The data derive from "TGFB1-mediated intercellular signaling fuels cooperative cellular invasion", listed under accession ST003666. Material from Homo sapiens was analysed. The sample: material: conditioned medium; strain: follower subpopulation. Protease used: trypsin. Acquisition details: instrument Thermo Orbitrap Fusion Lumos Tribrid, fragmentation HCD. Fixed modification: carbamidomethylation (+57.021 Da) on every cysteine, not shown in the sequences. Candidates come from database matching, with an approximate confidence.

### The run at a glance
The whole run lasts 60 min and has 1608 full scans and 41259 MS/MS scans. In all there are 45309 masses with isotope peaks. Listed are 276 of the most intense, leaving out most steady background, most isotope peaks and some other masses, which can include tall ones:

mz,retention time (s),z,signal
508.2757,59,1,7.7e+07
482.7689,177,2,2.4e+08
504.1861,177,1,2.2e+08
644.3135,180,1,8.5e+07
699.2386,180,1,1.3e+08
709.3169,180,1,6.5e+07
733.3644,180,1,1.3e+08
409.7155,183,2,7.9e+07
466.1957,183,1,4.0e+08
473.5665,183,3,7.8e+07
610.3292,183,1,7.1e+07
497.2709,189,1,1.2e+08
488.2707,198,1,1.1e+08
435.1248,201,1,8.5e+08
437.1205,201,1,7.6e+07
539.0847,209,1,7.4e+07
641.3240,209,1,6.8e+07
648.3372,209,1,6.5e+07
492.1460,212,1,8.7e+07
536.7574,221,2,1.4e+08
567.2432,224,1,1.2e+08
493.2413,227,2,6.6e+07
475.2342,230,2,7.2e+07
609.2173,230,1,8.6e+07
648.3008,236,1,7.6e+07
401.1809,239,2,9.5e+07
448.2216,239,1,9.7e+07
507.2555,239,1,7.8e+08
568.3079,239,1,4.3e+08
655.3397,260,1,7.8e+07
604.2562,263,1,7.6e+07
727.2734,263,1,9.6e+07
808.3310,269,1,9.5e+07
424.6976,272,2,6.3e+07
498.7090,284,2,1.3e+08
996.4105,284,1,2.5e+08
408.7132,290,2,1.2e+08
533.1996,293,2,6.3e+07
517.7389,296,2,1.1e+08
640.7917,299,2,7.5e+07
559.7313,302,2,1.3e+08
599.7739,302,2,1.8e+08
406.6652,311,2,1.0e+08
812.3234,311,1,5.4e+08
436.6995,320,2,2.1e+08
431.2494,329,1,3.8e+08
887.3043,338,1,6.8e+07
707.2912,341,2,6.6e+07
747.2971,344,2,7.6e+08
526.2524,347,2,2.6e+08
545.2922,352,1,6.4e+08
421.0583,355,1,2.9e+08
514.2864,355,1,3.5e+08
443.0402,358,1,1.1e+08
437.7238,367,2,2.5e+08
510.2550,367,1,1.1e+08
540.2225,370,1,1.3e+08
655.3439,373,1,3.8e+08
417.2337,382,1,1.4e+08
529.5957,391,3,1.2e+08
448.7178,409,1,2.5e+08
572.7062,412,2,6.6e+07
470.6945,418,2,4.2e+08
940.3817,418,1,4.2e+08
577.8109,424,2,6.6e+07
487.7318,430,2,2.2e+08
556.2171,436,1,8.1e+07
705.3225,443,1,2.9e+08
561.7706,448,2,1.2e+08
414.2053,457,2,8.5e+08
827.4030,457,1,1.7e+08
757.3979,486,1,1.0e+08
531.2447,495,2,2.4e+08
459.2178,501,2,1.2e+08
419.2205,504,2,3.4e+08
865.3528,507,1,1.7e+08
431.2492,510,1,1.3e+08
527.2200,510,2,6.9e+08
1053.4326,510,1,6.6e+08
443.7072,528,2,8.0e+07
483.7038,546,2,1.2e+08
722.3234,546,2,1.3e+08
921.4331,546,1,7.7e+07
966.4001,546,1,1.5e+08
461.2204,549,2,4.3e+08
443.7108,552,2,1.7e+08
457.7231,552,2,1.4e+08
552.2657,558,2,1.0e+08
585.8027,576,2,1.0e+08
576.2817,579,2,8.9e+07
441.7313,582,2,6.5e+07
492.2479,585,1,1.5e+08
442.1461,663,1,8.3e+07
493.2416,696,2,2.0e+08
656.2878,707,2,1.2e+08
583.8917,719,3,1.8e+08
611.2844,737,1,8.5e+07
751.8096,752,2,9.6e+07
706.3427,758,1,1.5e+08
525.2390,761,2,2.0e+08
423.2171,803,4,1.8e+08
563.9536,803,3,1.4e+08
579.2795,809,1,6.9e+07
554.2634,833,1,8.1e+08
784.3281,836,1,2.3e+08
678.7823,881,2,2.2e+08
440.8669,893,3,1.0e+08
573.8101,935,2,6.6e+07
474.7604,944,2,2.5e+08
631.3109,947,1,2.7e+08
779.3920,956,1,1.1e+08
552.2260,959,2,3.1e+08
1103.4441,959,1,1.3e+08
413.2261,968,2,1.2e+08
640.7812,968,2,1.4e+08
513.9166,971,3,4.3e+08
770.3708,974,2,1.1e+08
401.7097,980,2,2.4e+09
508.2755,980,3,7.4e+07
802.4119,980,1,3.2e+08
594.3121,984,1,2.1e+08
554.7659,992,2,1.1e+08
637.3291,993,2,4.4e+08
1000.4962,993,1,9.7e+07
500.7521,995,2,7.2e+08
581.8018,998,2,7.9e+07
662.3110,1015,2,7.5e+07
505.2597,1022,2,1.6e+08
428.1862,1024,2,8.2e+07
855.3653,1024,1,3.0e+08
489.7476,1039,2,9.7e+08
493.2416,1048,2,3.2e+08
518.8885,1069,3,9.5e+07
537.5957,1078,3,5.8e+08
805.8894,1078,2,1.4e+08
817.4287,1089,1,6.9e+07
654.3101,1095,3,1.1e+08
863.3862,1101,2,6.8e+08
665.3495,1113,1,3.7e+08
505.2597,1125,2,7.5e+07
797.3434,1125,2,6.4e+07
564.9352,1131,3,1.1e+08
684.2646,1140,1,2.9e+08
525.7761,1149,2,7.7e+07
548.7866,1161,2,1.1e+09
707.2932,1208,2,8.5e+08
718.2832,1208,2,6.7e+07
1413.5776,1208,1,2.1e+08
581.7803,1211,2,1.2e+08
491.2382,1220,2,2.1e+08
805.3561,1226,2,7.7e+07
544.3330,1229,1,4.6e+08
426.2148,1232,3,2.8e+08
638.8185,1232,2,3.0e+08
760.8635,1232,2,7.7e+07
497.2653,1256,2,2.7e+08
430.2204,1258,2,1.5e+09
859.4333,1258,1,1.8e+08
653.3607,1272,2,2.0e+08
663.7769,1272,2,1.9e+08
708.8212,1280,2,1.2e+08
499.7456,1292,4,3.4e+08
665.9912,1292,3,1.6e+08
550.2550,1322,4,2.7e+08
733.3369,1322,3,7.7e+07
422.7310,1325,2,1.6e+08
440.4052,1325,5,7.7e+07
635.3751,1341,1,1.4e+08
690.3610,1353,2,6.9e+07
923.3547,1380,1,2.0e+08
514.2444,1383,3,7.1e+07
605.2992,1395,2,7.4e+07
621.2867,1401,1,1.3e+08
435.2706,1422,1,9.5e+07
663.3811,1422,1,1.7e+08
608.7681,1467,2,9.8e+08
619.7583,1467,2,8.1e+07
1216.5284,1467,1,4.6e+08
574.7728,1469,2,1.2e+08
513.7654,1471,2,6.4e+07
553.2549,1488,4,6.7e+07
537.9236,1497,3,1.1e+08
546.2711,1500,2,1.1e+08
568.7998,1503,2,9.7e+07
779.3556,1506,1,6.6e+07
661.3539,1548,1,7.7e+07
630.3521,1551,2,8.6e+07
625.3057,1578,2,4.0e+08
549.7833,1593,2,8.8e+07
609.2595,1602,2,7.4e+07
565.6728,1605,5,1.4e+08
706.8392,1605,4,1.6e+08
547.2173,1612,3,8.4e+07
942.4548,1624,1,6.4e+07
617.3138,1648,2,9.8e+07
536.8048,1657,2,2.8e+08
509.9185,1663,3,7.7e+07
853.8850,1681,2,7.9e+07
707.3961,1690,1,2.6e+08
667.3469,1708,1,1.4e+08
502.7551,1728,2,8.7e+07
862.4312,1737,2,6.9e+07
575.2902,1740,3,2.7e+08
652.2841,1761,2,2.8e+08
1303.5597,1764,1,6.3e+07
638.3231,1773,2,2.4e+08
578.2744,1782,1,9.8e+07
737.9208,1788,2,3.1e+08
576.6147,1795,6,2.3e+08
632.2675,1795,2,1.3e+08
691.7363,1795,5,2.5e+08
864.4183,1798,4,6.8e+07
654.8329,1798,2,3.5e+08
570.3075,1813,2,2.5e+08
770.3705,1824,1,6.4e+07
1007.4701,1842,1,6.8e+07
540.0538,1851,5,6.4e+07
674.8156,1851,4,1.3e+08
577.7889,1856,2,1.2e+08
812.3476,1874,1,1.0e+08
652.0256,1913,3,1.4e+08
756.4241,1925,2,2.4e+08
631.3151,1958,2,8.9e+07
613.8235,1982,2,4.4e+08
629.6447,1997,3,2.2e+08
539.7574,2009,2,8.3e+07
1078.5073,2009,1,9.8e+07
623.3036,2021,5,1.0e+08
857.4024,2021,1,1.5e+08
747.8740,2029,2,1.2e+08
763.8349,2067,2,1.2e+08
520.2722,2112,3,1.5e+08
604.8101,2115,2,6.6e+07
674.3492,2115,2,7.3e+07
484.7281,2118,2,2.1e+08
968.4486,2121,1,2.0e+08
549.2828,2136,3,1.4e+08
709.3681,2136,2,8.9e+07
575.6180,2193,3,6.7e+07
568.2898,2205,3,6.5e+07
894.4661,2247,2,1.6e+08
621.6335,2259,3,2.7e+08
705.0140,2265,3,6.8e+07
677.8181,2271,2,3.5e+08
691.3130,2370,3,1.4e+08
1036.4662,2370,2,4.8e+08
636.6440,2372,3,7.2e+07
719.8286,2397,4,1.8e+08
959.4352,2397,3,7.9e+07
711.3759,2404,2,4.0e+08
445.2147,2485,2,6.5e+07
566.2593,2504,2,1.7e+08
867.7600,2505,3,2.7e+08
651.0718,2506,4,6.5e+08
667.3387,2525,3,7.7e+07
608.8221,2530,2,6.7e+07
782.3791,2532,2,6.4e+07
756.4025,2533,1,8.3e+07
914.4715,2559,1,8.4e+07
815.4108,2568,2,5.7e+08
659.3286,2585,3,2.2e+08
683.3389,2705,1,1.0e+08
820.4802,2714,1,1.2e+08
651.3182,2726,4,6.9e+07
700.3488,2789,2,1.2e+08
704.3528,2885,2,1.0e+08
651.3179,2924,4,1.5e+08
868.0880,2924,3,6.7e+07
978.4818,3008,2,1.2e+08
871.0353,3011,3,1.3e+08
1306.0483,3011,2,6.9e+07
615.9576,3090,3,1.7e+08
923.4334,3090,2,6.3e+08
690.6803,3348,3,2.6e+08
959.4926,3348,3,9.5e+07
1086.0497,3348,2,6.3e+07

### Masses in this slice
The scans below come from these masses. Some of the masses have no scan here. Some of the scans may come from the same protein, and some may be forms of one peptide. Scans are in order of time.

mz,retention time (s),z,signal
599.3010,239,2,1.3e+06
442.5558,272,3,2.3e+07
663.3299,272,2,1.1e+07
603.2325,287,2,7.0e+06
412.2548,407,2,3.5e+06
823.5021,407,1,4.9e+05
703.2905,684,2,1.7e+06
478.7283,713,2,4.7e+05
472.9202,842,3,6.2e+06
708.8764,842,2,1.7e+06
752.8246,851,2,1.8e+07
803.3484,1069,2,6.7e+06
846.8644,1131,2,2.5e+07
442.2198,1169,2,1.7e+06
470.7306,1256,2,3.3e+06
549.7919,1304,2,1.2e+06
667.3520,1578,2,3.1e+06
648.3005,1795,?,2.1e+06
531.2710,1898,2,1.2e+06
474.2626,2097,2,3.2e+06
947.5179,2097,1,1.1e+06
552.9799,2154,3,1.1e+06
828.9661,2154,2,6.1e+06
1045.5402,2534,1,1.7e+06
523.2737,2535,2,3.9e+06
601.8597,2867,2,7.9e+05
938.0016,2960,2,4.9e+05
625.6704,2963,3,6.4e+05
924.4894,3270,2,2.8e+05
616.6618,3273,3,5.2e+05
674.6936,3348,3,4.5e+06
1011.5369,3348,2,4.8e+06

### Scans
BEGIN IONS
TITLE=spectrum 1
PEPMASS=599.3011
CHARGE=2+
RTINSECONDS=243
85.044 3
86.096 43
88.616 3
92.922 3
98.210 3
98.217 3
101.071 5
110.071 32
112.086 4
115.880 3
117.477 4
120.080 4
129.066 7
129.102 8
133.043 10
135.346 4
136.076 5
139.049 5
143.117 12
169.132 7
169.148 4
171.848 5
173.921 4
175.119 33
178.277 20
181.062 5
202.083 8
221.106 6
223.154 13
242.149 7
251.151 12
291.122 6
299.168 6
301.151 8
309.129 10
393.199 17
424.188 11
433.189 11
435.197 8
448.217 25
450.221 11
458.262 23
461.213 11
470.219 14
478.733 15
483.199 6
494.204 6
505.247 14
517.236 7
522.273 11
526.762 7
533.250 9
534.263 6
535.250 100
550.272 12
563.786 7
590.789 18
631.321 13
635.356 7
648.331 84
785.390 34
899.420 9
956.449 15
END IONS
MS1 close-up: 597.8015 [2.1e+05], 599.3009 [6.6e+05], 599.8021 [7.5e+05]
Leading candidate: AGLGNHLSGSER (prob. 99%)
Fragment annotation:
mz,ion
86.096,immonium L/I
101.071,a2
110.071,immonium H
112.086,immonium R-17
129.066,b2
175.119,y1
223.154,internal HL-28
242.149,b3
251.151,internal HL
299.168,b4
309.129,internal GNH
393.199,y7^2
448.217,y4
450.221,y8^2
470.219,y9-17^2
478.733,y9^2
517.236,y5-18
526.762,y10-17^2
533.250,b6-17
535.250,y5
550.272,b6
563.786,y11^2
590.789,precursor-17^2
648.331,y6
785.390,y7
899.420,y8
956.449,y9

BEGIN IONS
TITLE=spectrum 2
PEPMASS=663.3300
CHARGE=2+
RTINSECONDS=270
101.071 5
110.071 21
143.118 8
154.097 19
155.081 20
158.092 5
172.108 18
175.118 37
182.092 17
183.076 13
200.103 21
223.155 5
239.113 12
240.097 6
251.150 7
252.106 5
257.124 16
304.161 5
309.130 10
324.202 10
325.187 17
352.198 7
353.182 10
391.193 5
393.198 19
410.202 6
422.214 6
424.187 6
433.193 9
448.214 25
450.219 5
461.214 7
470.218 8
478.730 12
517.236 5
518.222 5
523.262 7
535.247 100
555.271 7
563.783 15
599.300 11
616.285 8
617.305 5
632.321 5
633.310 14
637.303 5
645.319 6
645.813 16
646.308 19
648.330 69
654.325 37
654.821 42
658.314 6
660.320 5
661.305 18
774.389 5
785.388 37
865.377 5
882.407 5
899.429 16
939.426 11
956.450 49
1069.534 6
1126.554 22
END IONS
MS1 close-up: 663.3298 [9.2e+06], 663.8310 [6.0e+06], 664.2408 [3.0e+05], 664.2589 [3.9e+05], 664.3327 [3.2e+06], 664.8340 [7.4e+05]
Compared with scan 1, the neutral mass is about 128.06 Da heavier. The peaks in common include scan 1's y6, y7, y7^2, y8, y8^2, y9, y9^2 and y11^2. Shifted by that mass: that scan's b2 to 257.124 (b3 here).
Leading candidate: QAGLGNHLSGSER (prob. 99%)
Fragment annotation:
mz,ion
101.071,a1
110.071,immonium H
158.092,y1-17
172.108,a2
175.118,y1
182.092,b2-18
183.076,b2-17
200.103,b2
223.155,internal HL-28
239.113,b3-18
240.097,b3-17
251.150,internal HL
252.106,internal NH
257.124,b3
304.161,y2
309.130,internal GNH
352.198,b4-18
353.182,b4-17
391.193,y3
393.198,y7^2
410.202,b5-17
422.214,internal LGNH
448.214,y4
450.219,y8^2
470.218,y9-17^2
478.730,y9^2
517.236,y5-18
518.222,y5-17
523.262,b6-18
535.247,y5
555.271,y11-17^2
563.783,y11^2
599.300,y12^2
648.330,y6
654.325,precursor-18^2
654.821,precursor-17^2
660.320,b7-18
661.305,b7-17
774.389,b8-17
785.388,y7
882.407,y8-17
899.429,y8
939.426,y9-17
956.450,y9
1069.534,y10
1126.554,y11

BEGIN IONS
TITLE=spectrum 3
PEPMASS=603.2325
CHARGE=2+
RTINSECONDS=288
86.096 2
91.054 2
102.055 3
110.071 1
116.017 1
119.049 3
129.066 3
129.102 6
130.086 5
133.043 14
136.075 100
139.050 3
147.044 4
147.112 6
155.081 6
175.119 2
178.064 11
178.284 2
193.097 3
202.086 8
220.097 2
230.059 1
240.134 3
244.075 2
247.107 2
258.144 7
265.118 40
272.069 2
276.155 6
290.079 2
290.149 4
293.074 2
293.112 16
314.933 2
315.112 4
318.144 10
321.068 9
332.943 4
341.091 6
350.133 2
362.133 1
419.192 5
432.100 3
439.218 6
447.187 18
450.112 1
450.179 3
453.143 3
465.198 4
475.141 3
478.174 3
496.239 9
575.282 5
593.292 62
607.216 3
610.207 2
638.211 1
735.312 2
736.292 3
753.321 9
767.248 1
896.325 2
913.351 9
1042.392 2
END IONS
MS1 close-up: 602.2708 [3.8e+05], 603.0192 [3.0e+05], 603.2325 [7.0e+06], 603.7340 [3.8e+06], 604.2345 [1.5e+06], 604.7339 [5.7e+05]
Leading candidate: YECCPGYEK (prob. 99%)
Fragment annotation:
mz,ion
102.055,immonium E
129.102,y1-18
130.086,y1-17
133.043,immonium C(cam)
136.075,immonium Y
147.112,y1
155.081,internal PG
258.144,y2-18
265.118,a2
272.069,internal EC-18
276.155,y2
290.079,internal EC
293.074,internal CC-28
293.112,b2
315.112,internal CPG
318.144,internal PGY
321.068,internal CC
350.133,internal GYE
432.100,internal ECC-18
439.218,y3
447.187,internal PGYE
450.112,internal ECC
453.143,b3
475.141,internal CCPG
478.174,internal CPGY
496.239,y4
575.282,y5-18
593.292,y5
735.312,y6-18
736.292,y6-17
753.321,y6
767.248,b6
896.325,y7-17
913.351,y7
1042.392,y8

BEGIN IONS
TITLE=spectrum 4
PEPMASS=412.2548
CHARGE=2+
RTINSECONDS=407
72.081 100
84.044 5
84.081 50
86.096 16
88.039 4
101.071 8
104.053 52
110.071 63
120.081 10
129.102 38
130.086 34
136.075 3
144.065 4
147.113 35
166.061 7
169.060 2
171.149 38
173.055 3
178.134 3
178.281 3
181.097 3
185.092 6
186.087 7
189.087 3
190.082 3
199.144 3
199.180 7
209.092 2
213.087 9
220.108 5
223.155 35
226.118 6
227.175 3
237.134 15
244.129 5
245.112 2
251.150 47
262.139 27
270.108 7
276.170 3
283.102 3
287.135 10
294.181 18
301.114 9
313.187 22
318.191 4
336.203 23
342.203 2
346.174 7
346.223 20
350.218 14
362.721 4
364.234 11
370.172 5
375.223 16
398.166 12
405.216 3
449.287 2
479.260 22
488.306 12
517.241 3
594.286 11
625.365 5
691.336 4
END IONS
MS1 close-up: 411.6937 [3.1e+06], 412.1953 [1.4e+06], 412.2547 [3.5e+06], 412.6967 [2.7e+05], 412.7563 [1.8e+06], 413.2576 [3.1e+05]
Leading candidate: VVHLIDK (prob. 99%)
Fragment annotation:
mz,ion
72.081,immonium V
84.081,immonium K-17
86.096,immonium L/I
88.039,immonium D
110.071,immonium H
129.102,y1-18
130.086,y1-17
147.113,y1
171.149,a2
199.144,b2
199.180,internal LI-28
223.155,internal HL-28
227.175,internal LI
237.134,internal VH
244.129,y2-18
245.112,y2-17
251.150,internal HL
262.139,y2
313.187,y5^2
318.191,b3-18
336.203,b3
342.203,internal LID
350.218,internal VHL
362.721,y6^2
364.234,internal HLI
375.223,y3
449.287,b4
479.260,internal HLID
488.306,y4
625.365,y5

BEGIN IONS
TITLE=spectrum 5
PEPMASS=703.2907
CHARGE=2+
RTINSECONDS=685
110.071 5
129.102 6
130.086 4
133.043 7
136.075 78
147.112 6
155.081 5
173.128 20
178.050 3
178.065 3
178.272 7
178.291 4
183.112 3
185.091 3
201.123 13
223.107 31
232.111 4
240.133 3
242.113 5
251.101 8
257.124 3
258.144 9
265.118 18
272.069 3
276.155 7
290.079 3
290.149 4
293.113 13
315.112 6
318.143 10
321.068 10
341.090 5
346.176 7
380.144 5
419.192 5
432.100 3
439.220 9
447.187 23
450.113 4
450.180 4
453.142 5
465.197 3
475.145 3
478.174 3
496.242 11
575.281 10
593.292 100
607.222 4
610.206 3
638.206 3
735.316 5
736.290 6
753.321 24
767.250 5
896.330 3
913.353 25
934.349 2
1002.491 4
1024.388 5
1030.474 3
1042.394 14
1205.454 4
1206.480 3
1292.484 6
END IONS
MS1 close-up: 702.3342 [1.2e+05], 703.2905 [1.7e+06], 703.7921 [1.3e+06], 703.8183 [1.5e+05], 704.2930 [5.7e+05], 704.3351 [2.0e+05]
Against scan 3, this peptide measures about 200.12 Da heavier. The peaks in common include scan 3's y1, y2, y3, y4, y5, y6, y7 and y8.
Leading candidate: ISYECCPGYEK (prob. 99%)
Fragment annotation:
mz,ion
129.102,y1-18
130.086,y1-17
133.043,immonium C(cam)
136.075,immonium Y
147.112,y1
155.081,internal PG
173.128,a2
183.112,b2-18
201.123,b2
223.107,internal SY-28
251.101,internal SY
258.144,y2-18
265.118,internal YE-28
272.069,internal EC-18
276.155,y2
290.079,internal EC
293.113,internal YE
315.112,internal CPG
318.143,internal PGY
321.068,internal CC
346.176,b3-18
380.144,internal SYE
432.100,internal ECC-18
439.220,y3
447.187,internal PGYE
450.113,internal ECC
453.142,internal YEC
478.174,internal CPGY
496.242,y4
575.281,y5-18
593.292,y5
735.316,y6-18
736.290,y6-17
753.321,y6
896.330,y7-17
913.353,y7
1024.388,y8-18
1042.394,y8
1205.454,y9
1292.484,y10

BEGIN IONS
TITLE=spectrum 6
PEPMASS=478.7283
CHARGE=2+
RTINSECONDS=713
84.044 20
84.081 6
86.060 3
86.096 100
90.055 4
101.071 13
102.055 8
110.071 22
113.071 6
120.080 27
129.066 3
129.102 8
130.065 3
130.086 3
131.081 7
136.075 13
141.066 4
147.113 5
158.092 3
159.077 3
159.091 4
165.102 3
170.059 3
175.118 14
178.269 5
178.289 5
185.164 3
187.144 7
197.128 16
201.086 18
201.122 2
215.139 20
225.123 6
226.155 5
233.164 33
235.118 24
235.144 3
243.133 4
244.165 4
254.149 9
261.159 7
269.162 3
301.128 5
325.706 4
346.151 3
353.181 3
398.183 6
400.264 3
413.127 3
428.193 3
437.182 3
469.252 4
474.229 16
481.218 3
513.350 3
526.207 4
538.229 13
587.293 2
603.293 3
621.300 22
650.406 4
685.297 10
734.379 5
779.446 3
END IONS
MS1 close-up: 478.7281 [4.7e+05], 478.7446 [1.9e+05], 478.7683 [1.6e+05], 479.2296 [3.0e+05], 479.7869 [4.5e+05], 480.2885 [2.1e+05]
Leading candidate: GTLFTM[Oxidation]DR (prob. 85%)
Fragment annotation:
mz,ion
86.096,immonium L/I
120.080,immonium F
131.081,a2
141.066,b2-18
158.092,y1-17
159.077,b2
175.118,y1
244.165,a3
254.149,b3-18
437.182,y3
474.229,y4-64
538.229,y4
621.300,y5-64
685.297,y5
734.379,y6-64

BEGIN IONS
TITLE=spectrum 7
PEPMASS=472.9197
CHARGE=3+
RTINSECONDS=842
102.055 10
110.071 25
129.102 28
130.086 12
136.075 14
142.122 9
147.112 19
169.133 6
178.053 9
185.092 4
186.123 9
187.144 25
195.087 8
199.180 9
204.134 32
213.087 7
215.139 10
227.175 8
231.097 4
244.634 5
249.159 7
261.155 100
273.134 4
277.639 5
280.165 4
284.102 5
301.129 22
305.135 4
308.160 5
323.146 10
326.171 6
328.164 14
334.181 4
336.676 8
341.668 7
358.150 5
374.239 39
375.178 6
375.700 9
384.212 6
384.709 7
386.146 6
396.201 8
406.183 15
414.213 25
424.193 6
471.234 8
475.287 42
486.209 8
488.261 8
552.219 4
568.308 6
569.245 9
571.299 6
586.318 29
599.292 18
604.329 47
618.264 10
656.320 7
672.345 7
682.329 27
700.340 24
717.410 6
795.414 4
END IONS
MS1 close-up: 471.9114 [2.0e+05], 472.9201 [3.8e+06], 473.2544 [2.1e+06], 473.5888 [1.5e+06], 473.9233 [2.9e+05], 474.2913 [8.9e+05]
Leading candidate: LYHGQTLETLGGK (prob. 99%)
Fragment annotation:
mz,ion
102.055,immonium E
110.071,immonium H
129.102,y1-18
130.086,y1-17
136.075,immonium Y
147.112,y1
186.123,y2-18
187.144,internal TL-28
195.087,internal HG
204.134,y2
213.087,internal ET-18
215.139,internal TL
231.097,internal ET
249.159,a2
261.155,y3
273.134,internal YH-28
301.129,internal YH
323.146,internal HGQ
341.668,b6-18^2
358.150,internal YHG
374.239,y4
396.201,b3-18
414.213,b3
424.193,internal HGQT
471.234,b4
475.287,y5
486.209,internal YHGQ
571.299,a5
586.318,y6-18
599.292,b5
604.329,y6
672.345,a6
682.329,b6-18
700.340,b6
717.410,y7
795.414,b7-18

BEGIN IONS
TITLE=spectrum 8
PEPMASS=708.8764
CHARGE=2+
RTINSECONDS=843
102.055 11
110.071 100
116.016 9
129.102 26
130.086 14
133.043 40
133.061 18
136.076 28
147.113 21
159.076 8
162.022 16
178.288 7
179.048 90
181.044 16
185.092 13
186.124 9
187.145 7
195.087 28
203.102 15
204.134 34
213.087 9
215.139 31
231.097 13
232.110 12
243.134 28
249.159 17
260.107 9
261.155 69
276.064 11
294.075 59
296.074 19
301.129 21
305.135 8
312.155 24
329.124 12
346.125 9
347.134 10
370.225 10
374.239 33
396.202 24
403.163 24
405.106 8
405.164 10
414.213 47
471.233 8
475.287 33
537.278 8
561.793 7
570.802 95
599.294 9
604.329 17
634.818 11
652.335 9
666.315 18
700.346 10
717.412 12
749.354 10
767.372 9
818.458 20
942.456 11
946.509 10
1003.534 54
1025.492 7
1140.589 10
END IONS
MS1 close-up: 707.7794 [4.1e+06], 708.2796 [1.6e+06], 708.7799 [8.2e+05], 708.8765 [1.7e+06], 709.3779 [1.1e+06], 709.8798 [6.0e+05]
The same neutral mass as scan 7, at another charge and at about the same time. The peaks in common include scan 7's b6, y1, y2, y3, y4, y5, y6 and y7.
Leading candidate: LYHGQTLETLGGK (prob. 99%)
Fragment annotation:
mz,ion
102.055,immonium E
110.071,immonium H
129.102,y1-18
130.086,y1-17
136.076,immonium Y
147.113,y1
186.124,y2-18
187.145,internal TL-28
195.087,internal HG
203.102,internal ET-28
204.134,y2
213.087,internal ET-18
215.139,internal TL
231.097,internal ET
243.134,internal LE
249.159,a2
261.155,y3
301.129,internal YH
374.239,y4
396.202,b3-18
414.213,b3
471.233,b4
475.287,y5
561.793,y11-18^2
570.802,y11^2
599.294,b5
604.329,y6
652.335,y12^2
700.346,b6
717.412,y7
818.458,y8
1003.534,y10
1140.589,y11

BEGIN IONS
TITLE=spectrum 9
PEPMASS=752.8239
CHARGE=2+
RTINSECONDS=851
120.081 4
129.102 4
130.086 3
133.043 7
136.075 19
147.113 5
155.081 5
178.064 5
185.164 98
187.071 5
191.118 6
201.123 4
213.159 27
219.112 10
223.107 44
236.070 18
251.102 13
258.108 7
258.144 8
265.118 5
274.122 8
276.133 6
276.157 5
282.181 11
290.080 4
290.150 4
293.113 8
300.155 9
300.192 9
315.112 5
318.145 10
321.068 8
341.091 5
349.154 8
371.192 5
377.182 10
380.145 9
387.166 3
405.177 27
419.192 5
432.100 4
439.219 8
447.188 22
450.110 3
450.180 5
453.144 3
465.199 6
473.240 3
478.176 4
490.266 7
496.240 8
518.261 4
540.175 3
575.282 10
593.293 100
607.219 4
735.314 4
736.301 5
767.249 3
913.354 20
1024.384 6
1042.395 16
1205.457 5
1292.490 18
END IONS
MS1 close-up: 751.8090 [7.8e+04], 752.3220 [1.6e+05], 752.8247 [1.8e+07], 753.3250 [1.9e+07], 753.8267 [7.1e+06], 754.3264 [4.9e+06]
Compared with scan 5, this peptide measures about 99.07 Da heavier. Shared peaks include scan 5's y2, y3, y4, y5, y7, y8, y9 and y10. Shifted by that mass: scan 5's b2 to 300.192 (b3 here).
Leading candidate: VISYECCPGYEK (prob. 99%)
Fragment annotation:
mz,ion
129.102,y1-18
130.086,y1-17
133.043,immonium C(cam)
136.075,immonium Y
147.113,y1
155.081,internal PG
185.164,a2
201.123,internal IS
213.159,b2
223.107,internal SY-28
251.102,internal SY
258.144,y2-18
265.118,internal YE-28
276.157,y2
282.181,b3-18
290.080,internal EC
293.113,internal YE
300.192,b3
315.112,internal CPG
318.145,internal PGY
321.068,internal CC
380.145,internal SYE
432.100,internal ECC-18
439.219,y3
447.188,internal PGYE
450.110,internal ECC
453.144,internal YEC
478.176,internal CPGY
496.240,y4
540.175,internal SYEC
575.282,y5-18
593.293,y5
735.314,y6-18
736.301,y6-17
913.354,y7
1024.384,y8-18
1042.395,y8
1205.457,y9
1292.490,y10

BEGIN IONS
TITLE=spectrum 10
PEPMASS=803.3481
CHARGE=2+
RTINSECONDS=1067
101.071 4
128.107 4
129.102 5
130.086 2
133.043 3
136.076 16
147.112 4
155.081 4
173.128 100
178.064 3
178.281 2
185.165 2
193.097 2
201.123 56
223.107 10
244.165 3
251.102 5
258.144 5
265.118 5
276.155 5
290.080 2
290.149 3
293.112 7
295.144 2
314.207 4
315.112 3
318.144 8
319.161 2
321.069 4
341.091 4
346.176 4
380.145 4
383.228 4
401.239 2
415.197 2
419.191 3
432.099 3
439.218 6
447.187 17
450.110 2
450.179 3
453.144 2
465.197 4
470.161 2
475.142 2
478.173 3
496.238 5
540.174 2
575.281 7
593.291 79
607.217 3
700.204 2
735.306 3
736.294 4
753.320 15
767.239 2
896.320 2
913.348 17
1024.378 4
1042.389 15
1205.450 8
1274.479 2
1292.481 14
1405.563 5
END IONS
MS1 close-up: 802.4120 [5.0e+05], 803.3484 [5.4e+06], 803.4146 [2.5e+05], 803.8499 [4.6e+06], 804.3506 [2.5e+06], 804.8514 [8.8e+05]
Compared with scan 9, this peptide measures about 101.05 Da heavier. The peaks in common include scan 9's y2, y3, y4, y5, y7, y8, y9 and y10. Moved by the same mass: that scan's b2 to 314.207 (b3 here), b3 to 401.239 (b4 here).
Leading candidate: TVISYECCPGYEK (prob. 99%)
Fragment annotation:
mz,ion
129.102,y1-18
130.086,y1-17
133.043,immonium C(cam)
136.076,immonium Y
147.112,y1
155.081,internal PG
173.128,a2
201.123,b2
223.107,internal SY-28
251.102,internal SY
258.144,y2-18
265.118,internal YE-28
276.155,y2
290.080,internal EC
293.112,internal YE
314.207,b3
315.112,internal CPG
318.144,internal PGY
321.069,internal CC
380.145,internal SYE
383.228,b4-18
401.239,b4
432.099,internal ECC-18
439.218,y3
447.187,internal PGYE
450.110,internal ECC
453.144,internal YEC
475.142,internal CCPG
478.173,internal CPGY
496.238,y4
540.174,internal SYEC
575.281,y5-18
593.291,y5
735.306,y6-18
736.294,y6-17
753.320,y6
896.320,y7-17
913.348,y7
1024.378,y8-18
1042.389,y8
1205.450,y9
1274.479,y10-18
1292.481,y10
1405.563,y11

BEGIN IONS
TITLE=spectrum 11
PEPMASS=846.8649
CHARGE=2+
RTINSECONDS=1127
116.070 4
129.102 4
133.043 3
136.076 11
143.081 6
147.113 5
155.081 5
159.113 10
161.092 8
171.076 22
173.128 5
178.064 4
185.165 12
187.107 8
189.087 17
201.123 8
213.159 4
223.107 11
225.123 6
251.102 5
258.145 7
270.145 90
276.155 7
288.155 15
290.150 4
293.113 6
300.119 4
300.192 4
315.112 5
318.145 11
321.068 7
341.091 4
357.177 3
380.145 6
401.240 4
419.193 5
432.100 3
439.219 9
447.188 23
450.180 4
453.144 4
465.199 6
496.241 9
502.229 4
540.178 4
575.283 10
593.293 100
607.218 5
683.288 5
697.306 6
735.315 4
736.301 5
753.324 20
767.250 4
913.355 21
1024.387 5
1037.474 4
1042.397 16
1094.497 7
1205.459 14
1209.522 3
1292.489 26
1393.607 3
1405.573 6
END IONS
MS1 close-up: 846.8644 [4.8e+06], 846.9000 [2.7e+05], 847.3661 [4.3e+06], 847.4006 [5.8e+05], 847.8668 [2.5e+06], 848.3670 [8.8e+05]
Against scan 10, this peptide measures about 87.03 Da heavier. The peaks in common include scan 10's y4, y5, y6, y7, y8, y9, y10 and y11. Shifted by that mass: that scan's b2 to 288.155 (b3 here), b3 to 401.240 (b4 here).
Leading candidate: STVISYECCPGYEK (prob. 99%)
Fragment annotation:
mz,ion
129.102,y1-18
133.043,immonium C(cam)
136.076,immonium Y
147.113,y1
155.081,internal PG
161.092,a2
171.076,b2-18
173.128,internal TV-28
185.165,internal VI-28
189.087,b2
201.123,internal TV
213.159,internal VI
223.107,internal SY-28
251.102,internal SY
258.145,y2-18
270.145,b3-18
276.155,y2
288.155,b3
293.113,internal YE
300.192,internal VIS
315.112,internal CPG
318.145,internal PGY
321.068,internal CC
380.145,internal SYE
401.240,b4
439.219,y3
447.188,internal PGYE
453.144,internal YEC
496.241,y4
540.178,internal SYEC
575.283,y5-18
593.293,y5
735.315,y6-18
736.301,y6-17
753.324,y6
913.355,y7
1024.387,y8-18
1042.397,y8
1205.459,y9
1292.489,y10
1405.573,y11

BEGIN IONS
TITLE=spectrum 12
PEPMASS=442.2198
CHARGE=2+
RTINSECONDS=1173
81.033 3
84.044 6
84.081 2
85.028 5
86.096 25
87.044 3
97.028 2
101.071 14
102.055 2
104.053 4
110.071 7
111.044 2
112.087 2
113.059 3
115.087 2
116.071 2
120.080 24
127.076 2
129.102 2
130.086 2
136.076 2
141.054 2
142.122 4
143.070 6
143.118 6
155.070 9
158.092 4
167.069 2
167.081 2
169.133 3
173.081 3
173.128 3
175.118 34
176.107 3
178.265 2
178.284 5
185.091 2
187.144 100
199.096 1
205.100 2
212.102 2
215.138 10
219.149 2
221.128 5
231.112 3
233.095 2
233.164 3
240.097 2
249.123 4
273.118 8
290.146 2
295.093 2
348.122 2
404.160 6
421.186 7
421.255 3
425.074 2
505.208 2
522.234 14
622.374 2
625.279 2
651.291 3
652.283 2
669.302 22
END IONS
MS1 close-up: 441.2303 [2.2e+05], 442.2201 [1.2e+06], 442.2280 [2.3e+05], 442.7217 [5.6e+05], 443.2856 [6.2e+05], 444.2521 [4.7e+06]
Leading candidate: TLFTMDR (prob. 99%)
Fragment annotation:
mz,ion
86.096,immonium L/I
104.053,immonium M
112.087,immonium R-17
120.080,immonium F
158.092,y1-17
175.118,y1
187.144,a2
205.100,internal TM-28
215.138,b2
221.128,internal FT-28
231.112,internal FT-18
233.095,internal TM
249.123,internal FT
273.118,y2-17
290.146,y2
348.122,internal TMD
404.160,y3-17
421.186,y3
505.208,y4-17
522.234,y4
651.291,y5-18
669.302,y5

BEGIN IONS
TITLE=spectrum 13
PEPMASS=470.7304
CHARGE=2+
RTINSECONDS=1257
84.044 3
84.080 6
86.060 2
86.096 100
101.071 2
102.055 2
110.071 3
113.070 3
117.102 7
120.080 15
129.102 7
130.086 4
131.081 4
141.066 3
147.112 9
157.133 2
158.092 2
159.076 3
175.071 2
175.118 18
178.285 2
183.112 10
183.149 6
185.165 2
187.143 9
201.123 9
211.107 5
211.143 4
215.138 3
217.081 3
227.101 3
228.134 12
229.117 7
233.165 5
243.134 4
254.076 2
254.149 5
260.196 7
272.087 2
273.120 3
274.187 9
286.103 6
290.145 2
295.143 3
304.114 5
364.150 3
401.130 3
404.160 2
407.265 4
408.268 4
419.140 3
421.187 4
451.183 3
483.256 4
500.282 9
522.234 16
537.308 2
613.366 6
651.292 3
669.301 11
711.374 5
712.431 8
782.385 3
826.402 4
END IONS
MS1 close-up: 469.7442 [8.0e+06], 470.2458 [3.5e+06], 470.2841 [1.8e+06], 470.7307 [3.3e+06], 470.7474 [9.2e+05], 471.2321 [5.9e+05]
Compared with scan 6, the neutral mass is about 16.00 Da lighter. The peaks in common include scan 6's b2 and y1. Shifted by that mass: that scan's y3 to 421.187, y4 to 522.234, y5 to 669.301.
Leading candidate: GTLFTMDR (prob. 99%)
Fragment annotation:
mz,ion
86.096,immonium L/I
120.080,immonium F
131.081,a2
141.066,b2-18
158.092,y1-17
159.076,b2
175.118,y1
187.143,internal TL-28
215.138,internal TL
254.149,b3-18
273.120,y2-17
290.145,y2
404.160,y3-17
421.187,y3
522.234,y4
651.292,y5-18
669.301,y5
782.385,y6

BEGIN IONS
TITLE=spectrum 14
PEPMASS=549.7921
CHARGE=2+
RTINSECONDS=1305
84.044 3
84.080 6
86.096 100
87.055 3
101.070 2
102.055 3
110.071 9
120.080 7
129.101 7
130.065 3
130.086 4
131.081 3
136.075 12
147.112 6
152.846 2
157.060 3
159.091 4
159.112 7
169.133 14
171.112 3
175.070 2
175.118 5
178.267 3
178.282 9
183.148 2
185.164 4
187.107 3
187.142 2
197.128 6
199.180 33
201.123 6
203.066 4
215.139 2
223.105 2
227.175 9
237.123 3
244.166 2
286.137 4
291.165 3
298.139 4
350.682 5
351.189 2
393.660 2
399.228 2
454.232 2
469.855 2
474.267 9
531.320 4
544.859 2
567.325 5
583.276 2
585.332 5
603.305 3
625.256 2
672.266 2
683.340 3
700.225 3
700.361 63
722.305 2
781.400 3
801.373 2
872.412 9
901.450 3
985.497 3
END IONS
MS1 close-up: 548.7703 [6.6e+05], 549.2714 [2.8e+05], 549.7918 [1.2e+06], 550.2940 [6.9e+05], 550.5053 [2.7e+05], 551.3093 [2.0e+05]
Leading candidate: ILGDPEALRD (prob. 98%)
Fragment annotation:
mz,ion
84.044,immonium E-18
86.096,immonium L/I
102.055,immonium E
171.112,internal LG
199.180,a2
227.175,b2
286.137,internal LGD
298.139,internal PEA
350.682,y6^2
399.228,b4
474.267,y4
567.325,internal PEALR
603.305,y5
683.340,y6-17
700.361,y6
872.412,y8
985.497,y9

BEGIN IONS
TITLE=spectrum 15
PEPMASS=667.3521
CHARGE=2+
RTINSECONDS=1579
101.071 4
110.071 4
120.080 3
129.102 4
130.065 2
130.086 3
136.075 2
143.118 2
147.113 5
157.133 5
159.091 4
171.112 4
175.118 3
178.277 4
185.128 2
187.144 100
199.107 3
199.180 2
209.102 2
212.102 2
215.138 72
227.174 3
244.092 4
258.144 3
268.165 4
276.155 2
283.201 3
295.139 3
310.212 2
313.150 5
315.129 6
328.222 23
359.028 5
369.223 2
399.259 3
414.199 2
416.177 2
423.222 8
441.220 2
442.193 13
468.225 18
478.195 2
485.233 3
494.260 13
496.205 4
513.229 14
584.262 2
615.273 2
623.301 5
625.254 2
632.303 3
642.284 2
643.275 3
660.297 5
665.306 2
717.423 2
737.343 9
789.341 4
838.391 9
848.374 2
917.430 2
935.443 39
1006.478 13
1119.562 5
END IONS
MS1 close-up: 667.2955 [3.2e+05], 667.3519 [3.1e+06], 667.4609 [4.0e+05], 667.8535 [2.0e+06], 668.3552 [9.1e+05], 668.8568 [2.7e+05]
Leading candidate: TLLAPTNEAFEK (prob. 99%)
Fragment annotation:
mz,ion
120.080,immonium F
129.102,y1-18
130.086,y1-17
147.113,y1
157.133,internal LA-28
171.112,internal PT-28
185.128,internal LA
187.144,a2
199.107,internal PT
199.180,internal LL-28
215.138,b2
227.174,internal LL
244.092,internal NE
258.144,y2-18
276.155,y2
295.139,internal PTN-18
310.212,b3-18
313.150,internal PTN
315.129,internal NEA
328.222,b3
399.259,b4
416.177,internal TNEA
423.222,y3
442.193,internal PTNE
468.225,y8^2
494.260,y4
513.229,internal PTNEA
623.301,y5
660.297,internal PTNEAF
737.343,y6
838.391,y7
917.430,y8-18
935.443,y8
1006.478,y9
1119.562,y10

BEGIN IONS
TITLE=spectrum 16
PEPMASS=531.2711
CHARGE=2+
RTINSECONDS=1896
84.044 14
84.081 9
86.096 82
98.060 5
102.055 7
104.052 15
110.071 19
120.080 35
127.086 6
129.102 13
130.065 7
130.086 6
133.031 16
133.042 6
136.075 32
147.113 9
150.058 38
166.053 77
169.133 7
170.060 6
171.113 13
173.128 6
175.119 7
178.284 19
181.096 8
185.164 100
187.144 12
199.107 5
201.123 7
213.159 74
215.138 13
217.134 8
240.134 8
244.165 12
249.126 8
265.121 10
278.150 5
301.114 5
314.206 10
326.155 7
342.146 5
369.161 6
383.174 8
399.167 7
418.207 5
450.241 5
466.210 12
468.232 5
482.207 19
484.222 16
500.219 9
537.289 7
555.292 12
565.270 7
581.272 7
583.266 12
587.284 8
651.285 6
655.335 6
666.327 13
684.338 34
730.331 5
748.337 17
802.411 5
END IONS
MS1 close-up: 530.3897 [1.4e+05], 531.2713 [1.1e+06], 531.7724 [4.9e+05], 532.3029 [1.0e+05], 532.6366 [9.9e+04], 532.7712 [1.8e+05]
Leading candidate: VLTPPM[Oxidation]GTVM (prob. 70%); or VLTPPMGTVM[Oxidation] (prob. 25%)
Fragment annotation, taking the likeliest candidate:
mz,ion
86.096,immonium L/I
104.052,immonium M
150.058,y1
185.164,a2
213.159,b2
249.126,y2
314.206,b3
342.146,internal PPM[Oxidation]
399.167,internal PPM[Oxidation]G
500.219,internal PPM[Oxidation]GT
587.284,y6-64
651.285,y6
684.338,y7-64
730.331,y7-18
748.337,y7

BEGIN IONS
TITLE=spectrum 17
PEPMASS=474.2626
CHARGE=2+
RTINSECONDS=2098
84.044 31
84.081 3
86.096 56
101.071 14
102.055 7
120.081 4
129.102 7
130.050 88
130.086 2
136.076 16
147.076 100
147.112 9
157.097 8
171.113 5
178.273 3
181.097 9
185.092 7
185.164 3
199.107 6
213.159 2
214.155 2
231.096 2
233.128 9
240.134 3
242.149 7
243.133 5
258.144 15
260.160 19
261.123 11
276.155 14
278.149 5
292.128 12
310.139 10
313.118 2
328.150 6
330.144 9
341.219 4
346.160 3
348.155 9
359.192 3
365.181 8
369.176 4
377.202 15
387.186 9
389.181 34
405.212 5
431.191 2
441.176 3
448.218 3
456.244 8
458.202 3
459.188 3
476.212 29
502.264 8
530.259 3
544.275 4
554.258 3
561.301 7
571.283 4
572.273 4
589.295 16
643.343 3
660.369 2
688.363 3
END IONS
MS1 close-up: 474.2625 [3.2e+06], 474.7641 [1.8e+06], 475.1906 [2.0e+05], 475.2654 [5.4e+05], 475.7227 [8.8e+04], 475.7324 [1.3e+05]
Leading candidate: SPYQLVLQ (prob. 99%)
Fragment annotation:
mz,ion
84.044,immonium Q-17
86.096,immonium L/I
101.071,immonium Q
130.050,y1-17
136.076,immonium Y
147.076,y1
157.097,a2
185.092,b2
185.164,internal LV-28
213.159,internal LV
233.128,internal PY-28
242.149,y2-18
243.133,y2-17
260.160,y2
261.123,internal PY
292.128,internal YQ
330.144,b3-18
341.219,y3-18
348.155,b3
389.181,internal PYQ
405.212,internal YQL
448.218,a4
458.202,b4-18
459.188,b4-17
476.212,b4
502.264,internal PYQL
561.301,a5
571.283,b5-18
572.273,b5-17
589.295,b5
660.369,a6
688.363,b6

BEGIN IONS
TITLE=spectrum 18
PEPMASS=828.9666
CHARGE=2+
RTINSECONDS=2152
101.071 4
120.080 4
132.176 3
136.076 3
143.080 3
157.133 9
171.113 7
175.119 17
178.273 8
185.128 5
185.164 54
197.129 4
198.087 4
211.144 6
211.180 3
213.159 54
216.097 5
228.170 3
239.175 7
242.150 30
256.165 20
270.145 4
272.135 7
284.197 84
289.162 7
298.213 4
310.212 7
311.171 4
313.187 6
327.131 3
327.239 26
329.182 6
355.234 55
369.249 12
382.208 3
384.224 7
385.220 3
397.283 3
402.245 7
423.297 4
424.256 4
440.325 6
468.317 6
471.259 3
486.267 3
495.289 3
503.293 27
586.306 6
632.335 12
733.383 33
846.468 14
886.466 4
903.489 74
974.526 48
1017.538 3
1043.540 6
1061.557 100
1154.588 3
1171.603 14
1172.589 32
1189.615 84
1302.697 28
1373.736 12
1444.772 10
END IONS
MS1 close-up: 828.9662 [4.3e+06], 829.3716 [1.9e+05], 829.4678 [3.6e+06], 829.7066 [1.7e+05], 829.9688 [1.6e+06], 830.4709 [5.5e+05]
Leading candidate: LVAAIQSAGLTETLNR (prob. 99%)
Fragment annotation:
mz,ion
101.071,immonium Q
143.080,internal AA
157.133,internal AI-28
171.113,internal VA
175.119,y1
185.128,internal AI
185.164,a2
198.087,internal QS-18
213.159,b2
216.097,internal QS
242.150,internal IQ
256.165,internal AAI
272.135,y2-17
284.197,b3
289.162,y2
311.171,internal IQS-18
313.187,internal AIQ
327.239,a4
329.182,internal IQS
355.234,b4
384.224,internal AAIQ
385.220,y3-17
402.245,y3
440.325,a5
468.317,b5
486.267,y4-17
503.293,y4
586.306,y11-18^2
632.335,y5
733.383,y6
846.468,y7
886.466,y8-17
903.489,y8
974.526,y9
1043.540,y10-18
1061.557,y10
1171.603,y11-18
1172.589,y11-17
1189.615,y11
1302.697,y12
1373.736,y13
1444.772,y14

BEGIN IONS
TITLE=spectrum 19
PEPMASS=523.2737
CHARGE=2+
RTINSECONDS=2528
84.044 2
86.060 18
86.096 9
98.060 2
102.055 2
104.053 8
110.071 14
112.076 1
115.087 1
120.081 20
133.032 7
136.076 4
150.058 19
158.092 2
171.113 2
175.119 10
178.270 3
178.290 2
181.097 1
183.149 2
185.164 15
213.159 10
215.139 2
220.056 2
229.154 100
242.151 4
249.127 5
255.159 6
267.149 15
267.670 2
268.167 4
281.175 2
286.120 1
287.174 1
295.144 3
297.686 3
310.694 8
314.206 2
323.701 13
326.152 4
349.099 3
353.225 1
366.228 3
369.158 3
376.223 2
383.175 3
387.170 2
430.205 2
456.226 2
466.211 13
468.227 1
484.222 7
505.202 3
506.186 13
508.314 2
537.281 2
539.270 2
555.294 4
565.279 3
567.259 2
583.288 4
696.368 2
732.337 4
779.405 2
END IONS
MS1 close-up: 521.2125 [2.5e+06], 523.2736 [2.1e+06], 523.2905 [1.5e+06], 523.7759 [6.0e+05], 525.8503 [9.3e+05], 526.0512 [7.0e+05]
Leading candidate: VLTPPMGTVM (prob. 85%)
Fragment annotation:
mz,ion
86.096,immonium L/I
104.053,immonium M
150.058,y1
185.164,a2
213.159,b2
249.127,y2
314.206,b3
508.314,b5
696.368,b7
732.337,y7
779.405,b8-18

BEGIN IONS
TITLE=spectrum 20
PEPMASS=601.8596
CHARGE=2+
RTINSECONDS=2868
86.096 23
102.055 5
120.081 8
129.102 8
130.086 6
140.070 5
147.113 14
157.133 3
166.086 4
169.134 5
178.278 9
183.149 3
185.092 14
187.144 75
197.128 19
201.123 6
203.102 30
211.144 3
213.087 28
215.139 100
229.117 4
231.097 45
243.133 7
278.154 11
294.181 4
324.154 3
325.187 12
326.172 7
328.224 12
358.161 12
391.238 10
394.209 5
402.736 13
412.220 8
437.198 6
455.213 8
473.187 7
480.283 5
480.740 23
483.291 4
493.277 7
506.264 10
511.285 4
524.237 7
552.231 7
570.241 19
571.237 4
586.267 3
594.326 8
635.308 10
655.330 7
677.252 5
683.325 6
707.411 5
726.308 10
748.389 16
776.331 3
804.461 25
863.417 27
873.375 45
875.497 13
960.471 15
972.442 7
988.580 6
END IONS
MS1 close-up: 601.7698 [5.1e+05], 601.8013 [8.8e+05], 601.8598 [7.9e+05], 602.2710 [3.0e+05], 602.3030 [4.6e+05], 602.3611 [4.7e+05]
Leading candidate: TLLAPLNSVFK (prob. 99%)
Fragment annotation:
mz,ion
86.096,immonium L/I
120.081,immonium F
129.102,y1-18
130.086,y1-17
147.113,y1
187.144,a2
197.128,b2-18
215.139,b2
294.181,y2
325.187,internal PLN
328.224,b3
402.736,y7^2
412.220,internal PLNS
480.283,y4
511.285,internal PLNSV
594.326,y5
707.411,y6
804.461,y7
875.497,y8
988.580,y9

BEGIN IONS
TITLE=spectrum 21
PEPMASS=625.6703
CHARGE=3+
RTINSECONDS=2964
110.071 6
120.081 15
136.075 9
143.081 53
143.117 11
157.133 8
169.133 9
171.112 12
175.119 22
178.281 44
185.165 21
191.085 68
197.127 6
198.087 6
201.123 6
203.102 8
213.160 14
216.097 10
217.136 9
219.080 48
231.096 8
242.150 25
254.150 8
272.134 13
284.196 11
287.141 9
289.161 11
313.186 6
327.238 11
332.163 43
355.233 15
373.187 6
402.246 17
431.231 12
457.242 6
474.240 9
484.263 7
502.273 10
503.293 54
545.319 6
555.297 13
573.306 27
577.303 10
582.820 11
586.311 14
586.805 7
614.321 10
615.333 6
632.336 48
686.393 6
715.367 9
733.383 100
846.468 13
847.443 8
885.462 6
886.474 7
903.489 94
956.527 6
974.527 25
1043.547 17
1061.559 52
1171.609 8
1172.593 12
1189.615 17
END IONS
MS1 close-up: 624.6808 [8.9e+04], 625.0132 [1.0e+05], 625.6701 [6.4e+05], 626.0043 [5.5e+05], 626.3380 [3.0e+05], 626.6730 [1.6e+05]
Against scan 18, the neutral mass is about 218.07 Da heavier. Recurring here: scan 18's y4, y5, y6, y7, y8, y9, y10 and y11. Moved by the same mass: scan 18's b2 to 431.231 (b4 here), b3 to 502.273 (b5 here), b4 to 573.306 (b6 here), b5 to 686.393 (b7 here).
Leading candidate: SMLVAAIQSAGLTETLNR (prob. 99%)
Fragment annotation:
mz,ion
143.081,internal AA
143.117,internal VA-28
171.112,internal VA
175.119,y1
185.165,internal LV-28
191.085,a2
198.087,internal QS-18
203.102,internal TE-28
213.160,internal LV
216.097,internal QS
219.080,b2
231.096,internal TE
242.150,internal IQ
272.134,y2-17
284.196,internal LVA
289.161,y2
313.186,internal AIQ
332.163,b3
355.233,internal LVAA
402.246,y3
431.231,b4
484.263,b5-18
502.273,b5
503.293,y4
555.297,b6-18
573.306,b6
586.311,y11-18^2
614.321,y5-18
632.336,y5
686.393,b7
715.367,y6-18
733.383,y6
846.468,y7
903.489,y8
974.527,y9
1043.547,y10-18
1061.559,y10
1171.609,y11-18
1172.593,y11-17
1189.615,y11

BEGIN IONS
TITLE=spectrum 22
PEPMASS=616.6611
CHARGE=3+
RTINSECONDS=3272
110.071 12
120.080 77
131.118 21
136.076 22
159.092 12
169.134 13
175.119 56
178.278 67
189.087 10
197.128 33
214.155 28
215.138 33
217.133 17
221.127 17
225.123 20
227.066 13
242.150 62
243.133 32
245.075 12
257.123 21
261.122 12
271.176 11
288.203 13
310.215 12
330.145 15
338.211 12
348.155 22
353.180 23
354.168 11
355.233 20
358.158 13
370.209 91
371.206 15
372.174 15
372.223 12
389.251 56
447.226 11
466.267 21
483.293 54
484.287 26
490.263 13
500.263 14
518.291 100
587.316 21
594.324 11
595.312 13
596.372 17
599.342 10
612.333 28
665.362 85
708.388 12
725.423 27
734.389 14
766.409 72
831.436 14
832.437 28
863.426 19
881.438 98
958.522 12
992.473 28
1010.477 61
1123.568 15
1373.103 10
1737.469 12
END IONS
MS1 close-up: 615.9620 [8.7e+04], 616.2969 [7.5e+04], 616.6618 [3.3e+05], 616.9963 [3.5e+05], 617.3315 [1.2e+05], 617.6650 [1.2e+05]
Leading candidate: IQQIIEIEDTFETLR (prob. 99%)
Fragment annotation:
mz,ion
120.080,immonium F
175.119,y1
197.128,internal TL-18
214.155,a2
215.138,internal TL
225.123,b2-17
227.066,internal ED-18
242.150,b2
243.133,internal IE
245.075,internal ED
257.123,internal QQ
271.176,y2-17
288.203,y2
353.180,b3-17
354.168,internal EIE-18
355.233,internal QII
358.158,internal IED
370.209,b3
372.174,internal EIE
372.223,y3-17
389.251,y3
466.267,b4-17
483.293,b4
518.291,y4
596.372,b5
665.362,y5
708.388,b6-17
725.423,b6
766.409,y6
863.426,y7-18
881.438,y7
992.473,y8-18
1010.477,y8
1123.568,y9

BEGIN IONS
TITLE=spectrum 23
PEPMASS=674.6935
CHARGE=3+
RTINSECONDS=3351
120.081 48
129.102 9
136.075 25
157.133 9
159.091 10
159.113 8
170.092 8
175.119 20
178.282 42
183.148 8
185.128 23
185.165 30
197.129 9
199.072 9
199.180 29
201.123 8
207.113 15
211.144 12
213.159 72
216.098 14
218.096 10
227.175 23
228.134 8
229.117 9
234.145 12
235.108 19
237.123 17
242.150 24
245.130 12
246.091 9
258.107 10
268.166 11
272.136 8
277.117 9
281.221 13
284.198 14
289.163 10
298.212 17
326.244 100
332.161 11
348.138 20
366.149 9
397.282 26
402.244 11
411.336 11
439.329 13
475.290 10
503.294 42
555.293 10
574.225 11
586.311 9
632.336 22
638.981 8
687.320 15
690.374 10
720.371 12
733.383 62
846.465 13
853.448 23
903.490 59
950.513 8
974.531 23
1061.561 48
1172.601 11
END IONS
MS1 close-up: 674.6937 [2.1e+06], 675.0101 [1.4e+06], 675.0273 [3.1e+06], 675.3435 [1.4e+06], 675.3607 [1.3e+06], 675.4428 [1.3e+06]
Compared with scan 21, this peptide measures about 147.07 Da heavier. The peaks in common include scan 21's y3, y4, y5, y6, y7, y8, y9 and y10. Shifted by that mass: scan 21's b2 to 366.149 (b3 here), b6 to 720.371 (b7 here).
Leading candidate: FSMLVAAIQSAGLTETLNR (prob. 99%)
Fragment annotation:
mz,ion
120.081,immonium F
175.119,y1
207.113,a2
216.098,internal SAG
235.108,b2
242.150,internal VAA
272.136,y2-17
284.198,internal LVA
289.163,y2
348.138,b3-18
366.149,b3
402.244,y3
503.294,y4
586.311,y11-18^2
632.336,y5
720.371,b7
733.383,y6
846.465,y7
903.490,y8
974.531,y9
1061.561,y10
1172.601,y11-17

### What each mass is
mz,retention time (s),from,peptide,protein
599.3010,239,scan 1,AGLGNHLSGSER,TGFBI
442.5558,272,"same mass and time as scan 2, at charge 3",QAGLGNHLSGSER,TGFBI
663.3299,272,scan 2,QAGLGNHLSGSER,TGFBI
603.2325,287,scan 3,YECCPGYEK,TGFBI
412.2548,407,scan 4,VVHLIDK,TGFBI
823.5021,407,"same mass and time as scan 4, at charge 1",VVHLIDK,TGFBI
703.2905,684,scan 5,ISYECCPGYEK,TGFBI
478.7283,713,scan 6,GTLFTM[Oxidation]DR,TGFBI
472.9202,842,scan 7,LYHGQTLETLGGK,TGFBI
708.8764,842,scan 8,LYHGQTLETLGGK,TGFBI
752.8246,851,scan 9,VISYECCPGYEK,TGFBI
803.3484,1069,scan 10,TVISYECCPGYEK,TGFBI
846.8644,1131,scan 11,STVISYECCPGYEK,TGFBI
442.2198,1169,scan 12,TLFTMDR,TGFBI
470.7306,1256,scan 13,GTLFTMDR,TGFBI
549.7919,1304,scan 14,ILGDPEALRD,TGFBI
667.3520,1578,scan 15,TLLAPTNEAFEK,TGFBI
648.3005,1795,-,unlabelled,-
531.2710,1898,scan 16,VLTPPM[Oxidation]GTVM (site uncertain),TGFBI
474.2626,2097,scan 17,SPYQLVLQ,TGFBI
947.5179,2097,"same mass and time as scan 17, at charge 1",SPYQLVLQ,TGFBI
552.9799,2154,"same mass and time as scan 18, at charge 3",LVAAIQSAGLTETLNR,TGFBI
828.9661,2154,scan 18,LVAAIQSAGLTETLNR,TGFBI
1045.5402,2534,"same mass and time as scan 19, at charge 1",VLTPPMGTVM,TGFBI
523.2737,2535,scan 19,VLTPPMGTVM,TGFBI
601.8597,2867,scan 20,TLLAPLNSVFK,TGFBI
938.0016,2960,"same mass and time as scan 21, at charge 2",SMLVAAIQSAGLTETLNR,TGFBI
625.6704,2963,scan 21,SMLVAAIQSAGLTETLNR,TGFBI
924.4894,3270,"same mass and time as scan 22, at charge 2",IQQIIEIEDTFETLR,TGFBI
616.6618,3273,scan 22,IQQIIEIEDTFETLR,TGFBI
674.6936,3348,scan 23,FSMLVAAIQSAGLTETLNR,TGFBI
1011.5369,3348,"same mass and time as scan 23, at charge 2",FSMLVAAIQSAGLTETLNR,TGFBI

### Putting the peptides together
- Scans 1, 2, 3, 4, 5, 6, 7, 8, 9, 10, 11, 12, 13, 14, 15, 16, 17, 18, 19, 20, 21, 22 and 23: 20 peptides of Transforming growth factor-beta-induced protein ig-h3 (TGFBI, Q15582). These scans cover residues 28-35, 77-90, 228-234, 243-257, 276-287, 296-305, 397-409, 411-421, 449-461, 489-506 and 515-533 of its 683 residues.